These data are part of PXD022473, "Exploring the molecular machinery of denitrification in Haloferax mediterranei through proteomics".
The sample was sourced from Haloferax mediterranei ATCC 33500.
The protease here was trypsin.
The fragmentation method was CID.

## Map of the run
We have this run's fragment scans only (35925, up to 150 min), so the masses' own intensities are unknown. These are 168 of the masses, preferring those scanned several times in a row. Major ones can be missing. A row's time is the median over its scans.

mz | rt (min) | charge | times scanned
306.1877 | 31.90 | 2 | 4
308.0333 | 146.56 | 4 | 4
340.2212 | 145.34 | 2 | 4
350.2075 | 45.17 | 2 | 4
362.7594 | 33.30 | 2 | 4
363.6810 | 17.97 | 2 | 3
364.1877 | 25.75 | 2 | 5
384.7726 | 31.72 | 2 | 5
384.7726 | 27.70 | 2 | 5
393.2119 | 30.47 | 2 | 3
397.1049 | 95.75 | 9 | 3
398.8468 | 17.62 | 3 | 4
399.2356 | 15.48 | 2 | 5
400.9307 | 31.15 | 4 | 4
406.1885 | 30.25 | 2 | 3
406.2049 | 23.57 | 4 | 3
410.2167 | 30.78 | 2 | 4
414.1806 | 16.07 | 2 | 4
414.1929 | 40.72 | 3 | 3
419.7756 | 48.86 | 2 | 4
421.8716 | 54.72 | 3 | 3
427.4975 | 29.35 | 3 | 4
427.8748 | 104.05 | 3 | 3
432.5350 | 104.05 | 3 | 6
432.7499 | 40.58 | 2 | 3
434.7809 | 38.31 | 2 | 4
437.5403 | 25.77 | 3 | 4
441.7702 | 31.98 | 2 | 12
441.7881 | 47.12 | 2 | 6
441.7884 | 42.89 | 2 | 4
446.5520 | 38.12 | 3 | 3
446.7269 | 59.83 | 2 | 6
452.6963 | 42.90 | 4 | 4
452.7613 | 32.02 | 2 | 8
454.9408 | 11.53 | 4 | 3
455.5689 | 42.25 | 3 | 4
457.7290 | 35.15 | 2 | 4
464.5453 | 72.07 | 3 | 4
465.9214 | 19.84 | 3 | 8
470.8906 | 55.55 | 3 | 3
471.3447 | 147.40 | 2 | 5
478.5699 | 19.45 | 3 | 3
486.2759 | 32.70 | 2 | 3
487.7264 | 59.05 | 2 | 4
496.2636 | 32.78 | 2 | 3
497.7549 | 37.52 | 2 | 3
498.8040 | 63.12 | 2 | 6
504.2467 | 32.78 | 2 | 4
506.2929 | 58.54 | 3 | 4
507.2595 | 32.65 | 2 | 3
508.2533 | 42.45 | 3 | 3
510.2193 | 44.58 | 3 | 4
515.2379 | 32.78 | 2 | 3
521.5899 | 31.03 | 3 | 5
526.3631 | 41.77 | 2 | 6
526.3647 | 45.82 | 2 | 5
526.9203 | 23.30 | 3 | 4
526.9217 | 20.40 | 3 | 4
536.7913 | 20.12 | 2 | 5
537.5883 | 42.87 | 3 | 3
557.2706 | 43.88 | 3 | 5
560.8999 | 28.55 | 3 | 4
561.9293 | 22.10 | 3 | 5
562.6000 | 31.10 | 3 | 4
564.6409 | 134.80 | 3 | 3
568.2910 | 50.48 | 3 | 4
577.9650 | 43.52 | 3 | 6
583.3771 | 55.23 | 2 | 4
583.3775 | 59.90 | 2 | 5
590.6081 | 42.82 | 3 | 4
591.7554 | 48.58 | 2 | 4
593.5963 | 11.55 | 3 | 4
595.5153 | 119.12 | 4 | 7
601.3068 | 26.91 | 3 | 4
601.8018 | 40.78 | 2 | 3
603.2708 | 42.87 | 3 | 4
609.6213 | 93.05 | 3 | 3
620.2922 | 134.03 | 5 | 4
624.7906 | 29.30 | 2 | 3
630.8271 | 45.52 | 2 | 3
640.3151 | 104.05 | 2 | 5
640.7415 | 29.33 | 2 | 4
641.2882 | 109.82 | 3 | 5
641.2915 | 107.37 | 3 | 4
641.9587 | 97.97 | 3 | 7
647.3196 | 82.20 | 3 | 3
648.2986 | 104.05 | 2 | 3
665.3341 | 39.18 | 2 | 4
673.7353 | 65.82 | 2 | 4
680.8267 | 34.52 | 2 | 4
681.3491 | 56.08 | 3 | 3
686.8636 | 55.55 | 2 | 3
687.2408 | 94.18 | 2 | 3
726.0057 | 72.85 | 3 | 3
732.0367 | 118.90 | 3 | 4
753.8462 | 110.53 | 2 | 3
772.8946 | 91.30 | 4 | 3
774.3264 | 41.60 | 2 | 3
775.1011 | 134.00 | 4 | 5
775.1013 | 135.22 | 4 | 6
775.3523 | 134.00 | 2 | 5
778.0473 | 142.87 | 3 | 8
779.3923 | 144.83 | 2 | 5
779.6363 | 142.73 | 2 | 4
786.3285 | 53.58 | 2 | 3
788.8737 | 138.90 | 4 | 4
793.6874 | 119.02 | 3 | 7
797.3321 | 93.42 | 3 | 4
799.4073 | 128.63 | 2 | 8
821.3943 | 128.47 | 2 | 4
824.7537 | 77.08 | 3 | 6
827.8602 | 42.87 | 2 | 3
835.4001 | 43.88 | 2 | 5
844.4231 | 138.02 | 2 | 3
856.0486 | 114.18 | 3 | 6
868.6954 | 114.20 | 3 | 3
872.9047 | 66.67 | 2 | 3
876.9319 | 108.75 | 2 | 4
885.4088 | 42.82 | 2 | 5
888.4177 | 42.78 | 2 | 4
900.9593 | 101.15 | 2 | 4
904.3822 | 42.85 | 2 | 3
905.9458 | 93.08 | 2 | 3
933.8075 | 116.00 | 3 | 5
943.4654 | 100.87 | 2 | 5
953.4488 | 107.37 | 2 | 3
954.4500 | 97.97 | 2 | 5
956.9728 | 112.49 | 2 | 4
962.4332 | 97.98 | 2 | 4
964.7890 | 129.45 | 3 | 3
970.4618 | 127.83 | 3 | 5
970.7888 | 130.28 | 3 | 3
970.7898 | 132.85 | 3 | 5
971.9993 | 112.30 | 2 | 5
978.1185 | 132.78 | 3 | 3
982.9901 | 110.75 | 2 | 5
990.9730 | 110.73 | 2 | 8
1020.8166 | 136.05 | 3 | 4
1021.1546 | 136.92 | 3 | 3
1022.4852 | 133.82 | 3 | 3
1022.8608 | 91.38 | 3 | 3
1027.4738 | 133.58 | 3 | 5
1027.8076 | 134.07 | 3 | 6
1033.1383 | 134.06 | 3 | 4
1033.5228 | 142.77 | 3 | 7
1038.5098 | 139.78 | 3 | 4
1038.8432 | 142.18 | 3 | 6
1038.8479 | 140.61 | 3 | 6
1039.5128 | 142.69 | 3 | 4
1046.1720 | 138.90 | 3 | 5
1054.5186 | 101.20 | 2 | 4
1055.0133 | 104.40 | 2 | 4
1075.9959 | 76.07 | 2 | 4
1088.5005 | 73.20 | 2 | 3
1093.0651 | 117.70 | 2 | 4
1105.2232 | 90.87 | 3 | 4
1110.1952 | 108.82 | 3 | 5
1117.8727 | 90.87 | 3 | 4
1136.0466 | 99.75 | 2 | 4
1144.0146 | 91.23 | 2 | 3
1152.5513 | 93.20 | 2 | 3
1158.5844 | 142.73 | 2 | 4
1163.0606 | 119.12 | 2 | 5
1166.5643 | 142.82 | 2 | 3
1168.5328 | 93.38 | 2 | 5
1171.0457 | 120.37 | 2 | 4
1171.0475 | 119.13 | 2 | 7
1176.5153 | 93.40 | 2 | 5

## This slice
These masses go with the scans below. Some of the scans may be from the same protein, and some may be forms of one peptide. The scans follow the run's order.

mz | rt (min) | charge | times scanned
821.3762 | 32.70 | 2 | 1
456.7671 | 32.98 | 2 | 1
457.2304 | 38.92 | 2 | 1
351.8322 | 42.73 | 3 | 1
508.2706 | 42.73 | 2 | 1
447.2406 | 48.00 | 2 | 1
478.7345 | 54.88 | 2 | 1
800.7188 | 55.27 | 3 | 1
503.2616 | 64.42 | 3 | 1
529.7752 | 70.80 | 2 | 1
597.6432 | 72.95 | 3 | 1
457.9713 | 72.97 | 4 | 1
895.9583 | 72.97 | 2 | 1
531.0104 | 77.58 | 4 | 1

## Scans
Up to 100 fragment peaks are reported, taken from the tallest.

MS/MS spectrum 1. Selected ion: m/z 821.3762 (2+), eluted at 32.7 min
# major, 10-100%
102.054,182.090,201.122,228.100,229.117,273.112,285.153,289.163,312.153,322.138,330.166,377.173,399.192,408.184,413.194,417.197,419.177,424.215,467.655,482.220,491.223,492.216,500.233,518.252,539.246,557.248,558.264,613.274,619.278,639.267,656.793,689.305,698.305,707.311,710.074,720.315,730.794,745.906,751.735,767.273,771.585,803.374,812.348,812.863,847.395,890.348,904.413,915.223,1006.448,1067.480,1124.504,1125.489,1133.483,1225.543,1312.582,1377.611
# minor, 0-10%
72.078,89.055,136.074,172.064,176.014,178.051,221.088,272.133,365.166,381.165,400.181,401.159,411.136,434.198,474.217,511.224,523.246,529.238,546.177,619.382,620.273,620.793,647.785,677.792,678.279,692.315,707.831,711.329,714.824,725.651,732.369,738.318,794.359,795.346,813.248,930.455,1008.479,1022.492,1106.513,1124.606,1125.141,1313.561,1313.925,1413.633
What it could be:
  EVTSTGYGDLQGGSDR	very high
Fragment annotation: {"immonium V": 72.078, "a1": 102.054, "immonium Y": 136.074, "a2": 201.122, "b2": 229.117, "y2-H2O": 272.133, "b3-H2O": 312.153, "int(TGY)": 322.138, "b3": 330.166, "y3": 377.173, "b4-H2O": 399.192, "b4": 417.197, "y4": 434.198, "y5": 491.223, "b5-H2O": 500.233, "b5": 518.252, "b6-H2O": 557.248, "y12++": 613.274, "y6": 619.278, "y13-H2O++": 647.785, "y13++": 656.793, "y14-H2O++": 698.305, "y14++": 707.311, "b7-H2O": 720.315, "y7": 732.369, "b7": 738.318, "b8": 795.346, "precursor-NH3++": 812.863, "y8": 847.395, "y9": 904.413, "y10": 1067.480, "y11": 1124.504, "y12": 1225.543, "y13": 1312.582, "y14": 1413.633}

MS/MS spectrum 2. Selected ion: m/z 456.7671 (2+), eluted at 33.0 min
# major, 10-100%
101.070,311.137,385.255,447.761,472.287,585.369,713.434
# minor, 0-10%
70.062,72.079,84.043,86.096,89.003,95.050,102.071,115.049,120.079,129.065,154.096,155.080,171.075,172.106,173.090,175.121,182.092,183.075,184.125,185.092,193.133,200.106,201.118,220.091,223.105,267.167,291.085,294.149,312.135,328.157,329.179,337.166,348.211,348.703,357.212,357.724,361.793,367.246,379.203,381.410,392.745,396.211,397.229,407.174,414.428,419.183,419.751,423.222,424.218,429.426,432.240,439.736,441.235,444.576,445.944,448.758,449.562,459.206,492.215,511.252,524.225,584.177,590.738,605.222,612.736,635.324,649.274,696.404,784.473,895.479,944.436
What it could be:
  QAQLSPLR	very high
Fragment annotation: {"immonium P": 70.062, "immonium Q-NH3": 84.043, "immonium L/I": 86.096, "a1": 101.070, "a2": 172.106, "y1": 175.121, "b2-H2O": 182.092, "b2-NH3": 183.075, "int(SP)": 185.092, "b2": 200.106, "b3-NH3": 311.137, "b3": 328.157, "y6-H2O++": 348.211, "y6-NH3++": 348.703, "y6++": 357.212, "y3-H2O": 367.246, "y3": 385.255, "y7++": 392.745, "b4-NH3": 424.218, "precursor-H2O++": 447.761, "y4": 472.287, "b5-NH3": 511.252, "y5": 585.369, "y6-NH3": 696.404, "y6": 713.434, "y7": 784.473}

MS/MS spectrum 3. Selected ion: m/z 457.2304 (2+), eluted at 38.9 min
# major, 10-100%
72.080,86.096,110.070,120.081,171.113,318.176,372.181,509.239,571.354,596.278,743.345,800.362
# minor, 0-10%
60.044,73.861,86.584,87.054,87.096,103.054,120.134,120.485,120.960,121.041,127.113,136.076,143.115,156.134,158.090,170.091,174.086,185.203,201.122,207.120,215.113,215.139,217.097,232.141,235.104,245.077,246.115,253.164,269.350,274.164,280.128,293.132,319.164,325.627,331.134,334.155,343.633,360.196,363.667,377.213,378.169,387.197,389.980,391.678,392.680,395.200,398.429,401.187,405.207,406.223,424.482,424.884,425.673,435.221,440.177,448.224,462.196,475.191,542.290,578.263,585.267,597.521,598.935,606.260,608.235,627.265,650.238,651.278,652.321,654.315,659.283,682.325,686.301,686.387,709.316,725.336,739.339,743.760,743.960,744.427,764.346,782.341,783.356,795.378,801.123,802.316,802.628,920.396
What it could be:
  LGFSNYGR	very high
Fragment annotation: {"immonium S": 60.044, "immonium L/I": 86.096, "immonium N": 87.054, "immonium F": 120.081, "immonium Y": 136.076, "a2": 143.115, "y1-NH3": 158.090, "b2": 171.113, "y2-NH3": 215.113, "y2": 232.141, "b3": 318.176, "y6-NH3++": 363.667, "y6++": 372.181, "b4-H2O": 387.197, "y7-H2O++": 391.678, "y3": 395.200, "b4": 405.207, "precursor-H2O++": 448.224, "y4": 509.239, "y5-H2O": 578.263, "y5": 596.278, "b6": 682.325, "y6-H2O": 725.336, "b7": 739.339, "y6": 743.345, "y7-NH3": 783.356, "y7": 800.362}

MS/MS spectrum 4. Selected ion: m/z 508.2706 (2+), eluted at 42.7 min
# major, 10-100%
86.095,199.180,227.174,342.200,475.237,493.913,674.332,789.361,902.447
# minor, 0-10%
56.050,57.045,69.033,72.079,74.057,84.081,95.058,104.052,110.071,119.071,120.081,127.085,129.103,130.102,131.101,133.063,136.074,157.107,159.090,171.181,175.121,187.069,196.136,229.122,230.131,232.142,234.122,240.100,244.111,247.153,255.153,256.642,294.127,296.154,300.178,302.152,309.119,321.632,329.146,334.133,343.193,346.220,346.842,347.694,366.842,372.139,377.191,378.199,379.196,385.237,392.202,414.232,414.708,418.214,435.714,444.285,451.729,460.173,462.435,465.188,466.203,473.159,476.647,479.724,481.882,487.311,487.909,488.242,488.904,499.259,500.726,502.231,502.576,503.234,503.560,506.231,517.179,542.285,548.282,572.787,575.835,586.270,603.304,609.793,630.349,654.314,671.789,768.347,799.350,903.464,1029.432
What it could be:
  IIDAQGWGR	very high
Fragment annotation: {"immonium L/I": 86.095, "y1-H2O": 157.107, "immonium W": 159.090, "y1": 175.121, "int(DA)": 187.069, "a2": 199.180, "b2": 227.174, "y2": 232.142, "y5++": 302.152, "b3": 342.200, "y3": 418.214, "y8++": 451.729, "y4": 475.237, "precursor-H2O++": 499.259, "y5-NH3": 586.270, "y5": 603.304, "y6": 674.332, "y7": 789.361, "y8": 902.447}

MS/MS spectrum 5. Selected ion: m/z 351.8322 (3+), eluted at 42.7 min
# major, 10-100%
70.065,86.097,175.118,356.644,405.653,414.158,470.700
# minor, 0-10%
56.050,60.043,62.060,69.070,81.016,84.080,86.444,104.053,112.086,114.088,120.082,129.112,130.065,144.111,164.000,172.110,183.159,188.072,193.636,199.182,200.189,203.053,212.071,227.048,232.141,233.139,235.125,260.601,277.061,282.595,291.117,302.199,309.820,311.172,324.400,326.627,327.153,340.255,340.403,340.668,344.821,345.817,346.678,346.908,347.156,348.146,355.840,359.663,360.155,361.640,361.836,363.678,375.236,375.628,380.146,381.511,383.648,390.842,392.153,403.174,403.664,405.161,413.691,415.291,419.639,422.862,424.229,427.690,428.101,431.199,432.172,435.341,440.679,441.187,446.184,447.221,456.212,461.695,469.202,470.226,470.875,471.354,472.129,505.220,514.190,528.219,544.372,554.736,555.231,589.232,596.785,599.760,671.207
Against scan 4, this peptide measures about 37.95 Da heavier. The peaks in common include that scan's y1 and y2. Moved by the same mass, divided by the ion's charge: scan 4's b3 to 380.146, y8++ to 470.700.
What it could be:
  IIDAQGWGR, carrying a calcium ion in place of two protons (+37.947 Da) at an undetermined site	high
Fragment annotation: {"immonium L/I": 86.097, "immonium R-NH3": 112.086, "immonium R": 129.112, "y1": 175.118, "a2": 199.182, "y2": 232.141, "b3": 380.146, "y7++": 414.158, "y8-H2O++": 461.695, "y8++": 470.700}

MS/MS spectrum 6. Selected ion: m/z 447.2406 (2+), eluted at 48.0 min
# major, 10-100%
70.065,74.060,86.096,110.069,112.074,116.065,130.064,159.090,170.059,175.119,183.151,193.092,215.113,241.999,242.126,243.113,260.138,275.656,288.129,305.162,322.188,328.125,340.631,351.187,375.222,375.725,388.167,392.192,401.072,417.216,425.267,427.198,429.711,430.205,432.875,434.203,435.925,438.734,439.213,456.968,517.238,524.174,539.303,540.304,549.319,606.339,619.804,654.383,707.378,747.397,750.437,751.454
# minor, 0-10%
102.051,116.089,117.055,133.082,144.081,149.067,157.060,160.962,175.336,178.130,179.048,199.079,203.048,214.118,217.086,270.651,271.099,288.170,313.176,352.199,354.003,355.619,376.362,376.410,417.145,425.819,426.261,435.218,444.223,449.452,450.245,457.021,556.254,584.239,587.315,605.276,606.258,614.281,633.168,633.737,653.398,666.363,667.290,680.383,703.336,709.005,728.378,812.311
What it could be:
  WTGVQFR	high
Fragment annotation: {"immonium T": 74.060, "immonium W": 159.090, "y1": 175.119, "a2": 260.138, "b2": 288.129, "y2-NH3": 305.162, "y2": 322.188, "b4": 444.223, "y3": 450.245, "y4": 549.319, "y5": 606.339, "y6": 707.378}

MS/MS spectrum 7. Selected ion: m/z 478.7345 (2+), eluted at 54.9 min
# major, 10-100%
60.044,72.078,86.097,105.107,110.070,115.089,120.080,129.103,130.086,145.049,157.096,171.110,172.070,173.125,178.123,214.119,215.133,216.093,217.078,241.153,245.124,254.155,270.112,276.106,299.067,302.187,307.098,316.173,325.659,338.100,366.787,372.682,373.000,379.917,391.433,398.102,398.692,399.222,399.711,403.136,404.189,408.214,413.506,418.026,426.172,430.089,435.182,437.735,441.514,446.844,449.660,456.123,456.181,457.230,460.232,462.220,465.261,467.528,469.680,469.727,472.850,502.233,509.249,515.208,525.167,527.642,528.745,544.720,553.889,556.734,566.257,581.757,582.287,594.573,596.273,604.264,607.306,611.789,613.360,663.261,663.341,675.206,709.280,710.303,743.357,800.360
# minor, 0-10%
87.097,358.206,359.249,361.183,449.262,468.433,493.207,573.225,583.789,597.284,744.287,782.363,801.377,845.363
Against scan 3, this peptide measures about 43.01 Da heavier. Shared peaks include scan 3's y4, y5 and y7. Moved by the same mass: scan 3's b2 to 214.119, b3 to 361.183.
What it could be:
  [+43.0058]-LGFSNYGR	high
Fragment annotation: {"immonium S": 60.044, "immonium L/I": 86.097, "immonium F": 120.080, "a1": 129.103, "b1": 157.096, "b2": 214.119, "b3": 361.183, "precursor-H2O++": 469.727, "y4": 509.249, "y5": 596.273, "y7-H2O": 782.363, "y7": 800.360}

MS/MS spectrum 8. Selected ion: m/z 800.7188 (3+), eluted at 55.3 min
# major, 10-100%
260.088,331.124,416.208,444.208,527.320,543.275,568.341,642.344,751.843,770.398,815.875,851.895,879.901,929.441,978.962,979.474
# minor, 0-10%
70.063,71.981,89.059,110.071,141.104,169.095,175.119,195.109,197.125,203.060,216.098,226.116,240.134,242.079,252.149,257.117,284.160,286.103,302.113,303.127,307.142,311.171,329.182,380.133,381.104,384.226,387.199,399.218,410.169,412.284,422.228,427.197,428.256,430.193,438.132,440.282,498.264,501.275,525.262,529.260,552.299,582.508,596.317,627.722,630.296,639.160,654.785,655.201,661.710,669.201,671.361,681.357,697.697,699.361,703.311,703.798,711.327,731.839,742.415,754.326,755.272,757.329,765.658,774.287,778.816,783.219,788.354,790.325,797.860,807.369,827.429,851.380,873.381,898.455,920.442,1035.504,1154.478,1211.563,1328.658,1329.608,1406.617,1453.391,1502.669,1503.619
What it could be:
  DSGAIVVGAGAPPPGTHGNDWGPDR	very high
Fragment annotation: {"immonium P": 70.063, "immonium H": 110.071, "int(AP-CO)": 141.104, "int(AP)": 169.095, "y1": 175.119, "int(SGA)": 216.098, "int(GAP)": 226.116, "b3-H2O": 242.079, "b3": 260.088, "int(DW)": 302.113, "a4": 303.127, "y5-NH3++": 307.142, "int(SGAI)": 329.182, "b4": 331.124, "y3": 387.199, "y4-NH3": 427.197, "y7++": 430.193, "b5": 444.208, "b6-H2O": 525.262, "b6": 543.275, "y5": 630.296, "b7": 642.344, "y12++": 654.785, "b8-H2O": 681.357, "b8": 699.361, "y13++": 703.311, "y14++": 751.843, "b9": 770.398, "y16-NH3++": 807.369, "y16++": 815.875, "b10": 827.429, "y17++": 851.380, "y18++": 879.901, "b11": 898.455, "y19-H2O++": 920.442, "y19++": 929.441, "b21++": 978.962, "y21++": 1035.504, "y10": 1154.478, "y14": 1502.669}

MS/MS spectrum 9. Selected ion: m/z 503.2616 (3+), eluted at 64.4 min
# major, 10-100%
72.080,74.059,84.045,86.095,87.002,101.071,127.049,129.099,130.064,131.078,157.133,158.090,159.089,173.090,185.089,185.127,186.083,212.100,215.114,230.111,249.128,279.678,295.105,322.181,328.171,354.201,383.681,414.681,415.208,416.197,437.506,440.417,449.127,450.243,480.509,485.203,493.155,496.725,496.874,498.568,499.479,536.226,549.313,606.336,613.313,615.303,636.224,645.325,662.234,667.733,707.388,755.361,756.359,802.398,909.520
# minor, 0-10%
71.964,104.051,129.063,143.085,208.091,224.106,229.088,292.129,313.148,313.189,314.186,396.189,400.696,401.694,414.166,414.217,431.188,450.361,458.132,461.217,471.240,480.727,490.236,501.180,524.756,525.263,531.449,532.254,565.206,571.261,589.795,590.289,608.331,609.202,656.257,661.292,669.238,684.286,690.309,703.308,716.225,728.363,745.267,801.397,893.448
Compared with scan 6, the neutral mass is about 614.30 Da heavier. The peaks in common include that scan's y2, y3, y4, y5 and y6.
What it could be:
  ALQTSNWTGVQFR	very high
Fragment annotation: {"immonium V": 72.080, "immonium T": 74.059, "immonium Q-NH3": 84.045, "immonium L/I": 86.095, "immonium Q": 101.071, "a2": 157.133, "y1-NH3": 158.090, "b2": 185.127, "b3": 313.189, "y2": 322.181, "y6++": 354.201, "int(QTSN)": 431.188, "y3": 450.243, "y4": 549.313, "y10-NH3++": 589.795, "y5": 606.336, "b6": 615.303, "y6": 707.388, "b7": 801.397, "y7": 893.448}

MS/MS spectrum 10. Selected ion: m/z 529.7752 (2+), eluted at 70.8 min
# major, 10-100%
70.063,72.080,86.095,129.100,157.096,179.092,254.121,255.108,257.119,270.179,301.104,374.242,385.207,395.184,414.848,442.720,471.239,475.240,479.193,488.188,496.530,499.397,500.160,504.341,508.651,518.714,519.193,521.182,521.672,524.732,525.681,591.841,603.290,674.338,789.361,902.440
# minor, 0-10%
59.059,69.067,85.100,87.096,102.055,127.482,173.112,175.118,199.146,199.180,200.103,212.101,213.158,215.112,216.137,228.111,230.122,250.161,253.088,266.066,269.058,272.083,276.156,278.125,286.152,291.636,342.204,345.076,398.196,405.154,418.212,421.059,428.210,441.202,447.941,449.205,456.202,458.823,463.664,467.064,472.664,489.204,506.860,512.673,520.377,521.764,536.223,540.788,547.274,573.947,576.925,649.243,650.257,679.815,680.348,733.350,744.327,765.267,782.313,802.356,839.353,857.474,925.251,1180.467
Relative to scan 4, this peptide measures about 43.01 Da heavier. Shared peaks include that scan's y1, y3, y4, y5, y6, y7 and y8. Moved by the same mass: that scan's b2 to 270.179, b3 to 385.207.
What it could be:
  [+43.0058]-IIDAQGWGR	high
Fragment annotation: {"immonium L/I": 86.095, "a1": 129.100, "b1": 157.096, "y1": 175.118, "y2-NH3": 215.112, "b2": 270.179, "b3": 385.207, "y7++": 395.184, "y3": 418.212, "int(IDAQ)": 428.210, "y8-H2O++": 442.720, "y4": 475.240, "y5": 603.290, "y6": 674.338, "y7": 789.361, "y8": 902.440}

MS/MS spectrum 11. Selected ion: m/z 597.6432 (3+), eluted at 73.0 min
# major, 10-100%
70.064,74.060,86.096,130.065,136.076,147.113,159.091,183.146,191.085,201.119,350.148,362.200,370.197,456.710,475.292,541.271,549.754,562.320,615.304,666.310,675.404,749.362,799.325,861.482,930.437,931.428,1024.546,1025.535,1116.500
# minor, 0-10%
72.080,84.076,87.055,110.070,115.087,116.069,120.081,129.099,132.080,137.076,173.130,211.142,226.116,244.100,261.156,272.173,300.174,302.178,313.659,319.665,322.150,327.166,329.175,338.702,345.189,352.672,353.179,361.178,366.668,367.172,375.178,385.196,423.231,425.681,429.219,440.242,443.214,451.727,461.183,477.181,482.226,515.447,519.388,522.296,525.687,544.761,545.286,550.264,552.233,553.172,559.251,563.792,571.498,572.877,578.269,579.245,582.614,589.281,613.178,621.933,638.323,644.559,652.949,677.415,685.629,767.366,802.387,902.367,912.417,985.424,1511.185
What it could be:
  ATHENITYWISITNK	very high
Fragment annotation: {"y1++": 74.060, "immonium L/I": 86.096, "immonium N": 87.055, "immonium H": 110.070, "immonium Y": 136.076, "y1": 147.113, "immonium W": 159.091, "y2": 261.156, "int(YW)": 350.148, "y3": 362.200, "b7-H2O++": 375.178, "b8-H2O++": 456.710, "y4": 475.292, "y5-NH3": 545.286, "b9-H2O++": 549.754, "int(YWIS)": 550.264, "y5": 562.320, "b10++": 615.304, "a6": 638.323, "b6": 666.310, "y6": 675.404, "b7-H2O": 749.362, "b7": 767.366, "y7": 861.482, "b8-H2O": 912.417, "b8": 930.437, "y8": 1024.546, "b9": 1116.500}

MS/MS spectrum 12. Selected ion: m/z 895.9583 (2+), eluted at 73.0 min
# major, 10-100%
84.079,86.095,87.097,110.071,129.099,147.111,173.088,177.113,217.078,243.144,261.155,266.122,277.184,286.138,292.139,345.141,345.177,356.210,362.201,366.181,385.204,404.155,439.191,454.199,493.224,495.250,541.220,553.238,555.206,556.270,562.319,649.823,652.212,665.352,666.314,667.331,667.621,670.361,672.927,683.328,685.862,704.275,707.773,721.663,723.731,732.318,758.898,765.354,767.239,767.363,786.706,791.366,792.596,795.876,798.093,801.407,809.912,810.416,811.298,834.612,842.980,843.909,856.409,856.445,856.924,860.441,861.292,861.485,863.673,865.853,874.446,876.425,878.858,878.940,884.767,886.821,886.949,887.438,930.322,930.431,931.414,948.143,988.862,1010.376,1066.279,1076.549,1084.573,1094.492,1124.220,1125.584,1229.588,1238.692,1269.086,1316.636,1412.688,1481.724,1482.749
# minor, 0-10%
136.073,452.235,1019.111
Same neutral mass as scan 11, in a different charge state and at about the same time. Recurring here: scan 11's b6, b7, b8, y1, y2, y3, y5 and y7.
What it could be:
  ATHENITYWISITNK	very high
Fragment annotation: {"immonium K-NH3": 84.079, "immonium L/I": 86.095, "immonium H": 110.071, "immonium Y": 136.073, "y1": 147.111, "y2-H2O": 243.144, "y2": 261.155, "b3-H2O": 292.139, "y3-NH3": 345.177, "y3": 362.201, "b4": 439.191, "b5": 553.238, "y5": 562.319, "b11-H2O++": 649.823, "b6": 666.314, "b7": 767.363, "y13-NH3++": 801.407, "y13++": 809.912, "y14++": 860.441, "y7": 861.485, "precursor-H2O++": 886.949, "precursor-NH3++": 887.438, "b8": 930.431, "y9": 1125.584, "b10": 1229.588, "y10": 1238.692, "b11": 1316.636, "b12-NH3": 1412.688}

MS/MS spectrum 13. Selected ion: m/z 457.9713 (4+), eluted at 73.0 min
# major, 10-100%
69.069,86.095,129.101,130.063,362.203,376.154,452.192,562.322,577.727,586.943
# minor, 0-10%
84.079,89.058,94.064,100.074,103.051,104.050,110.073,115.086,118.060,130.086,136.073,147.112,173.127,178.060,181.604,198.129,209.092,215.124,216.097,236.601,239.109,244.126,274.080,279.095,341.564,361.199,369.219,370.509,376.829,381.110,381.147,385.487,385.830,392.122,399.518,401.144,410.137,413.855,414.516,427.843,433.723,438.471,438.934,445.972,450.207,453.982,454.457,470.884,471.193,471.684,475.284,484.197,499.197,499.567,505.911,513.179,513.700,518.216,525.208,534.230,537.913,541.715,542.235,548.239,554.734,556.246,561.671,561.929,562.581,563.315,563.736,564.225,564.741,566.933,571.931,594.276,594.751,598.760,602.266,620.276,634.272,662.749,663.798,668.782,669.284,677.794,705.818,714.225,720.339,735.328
What it could be: none found

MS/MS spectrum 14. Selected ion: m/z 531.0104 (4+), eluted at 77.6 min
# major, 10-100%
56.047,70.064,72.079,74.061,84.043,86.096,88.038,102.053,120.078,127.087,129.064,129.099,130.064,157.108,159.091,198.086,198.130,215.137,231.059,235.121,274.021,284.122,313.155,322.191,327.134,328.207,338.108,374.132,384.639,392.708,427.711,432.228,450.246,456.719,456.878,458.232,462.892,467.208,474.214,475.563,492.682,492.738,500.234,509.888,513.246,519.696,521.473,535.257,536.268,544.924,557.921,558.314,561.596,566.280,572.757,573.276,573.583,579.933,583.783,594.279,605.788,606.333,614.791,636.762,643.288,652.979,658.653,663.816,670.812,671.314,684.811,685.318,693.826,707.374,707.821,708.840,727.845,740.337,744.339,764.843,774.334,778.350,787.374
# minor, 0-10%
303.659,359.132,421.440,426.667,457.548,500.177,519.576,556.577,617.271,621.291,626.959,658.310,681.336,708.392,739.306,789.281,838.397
What it could be: unidentified

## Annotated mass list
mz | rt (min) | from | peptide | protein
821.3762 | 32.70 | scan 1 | EVTSTGYGDLQGGSDR | Serine protease (I3RAE3)
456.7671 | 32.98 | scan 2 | QAQLSPLR | Serine protease (I3RAE3)
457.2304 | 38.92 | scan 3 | LGFSNYGR | Serine protease (I3RAE3)
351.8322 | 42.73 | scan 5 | IIDAQGWGR with a calcium ion in place of two protons (+37.947 Da) (unlocalised) | Serine protease (I3RAE3)
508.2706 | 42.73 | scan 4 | IIDAQGWGR | Serine protease (I3RAE3)
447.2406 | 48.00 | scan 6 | WTGVQFR | Serine protease (I3RAE3)
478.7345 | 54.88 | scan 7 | [+43.0058]-LGFSNYGR | Serine protease (I3RAE3)
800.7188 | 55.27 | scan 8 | DSGAIVVGAGAPPPGTHGNDWGPDR | Serine protease (I3RAE3)
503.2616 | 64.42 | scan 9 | ALQTSNWTGVQFR | Serine protease (I3RAE3)
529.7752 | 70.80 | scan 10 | [+43.0058]-IIDAQGWGR | Serine protease (I3RAE3)
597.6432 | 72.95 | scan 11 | ATHENITYWISITNK | Serine protease (I3RAE3)
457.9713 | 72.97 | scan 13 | not assigned | -
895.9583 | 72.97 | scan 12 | ATHENITYWISITNK | Serine protease (I3RAE3)
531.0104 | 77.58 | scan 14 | not assigned | -

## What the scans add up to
- Scans 1, 2, 3, 4, 5, 6, 7, 8, 9, 10, 11 and 12: 8 peptides of Serine protease (HFX_6076, I3RAE3). These scans cover residues 349-373, 376-408, 442-449, 486-498 and 545-559 of its 576 residues.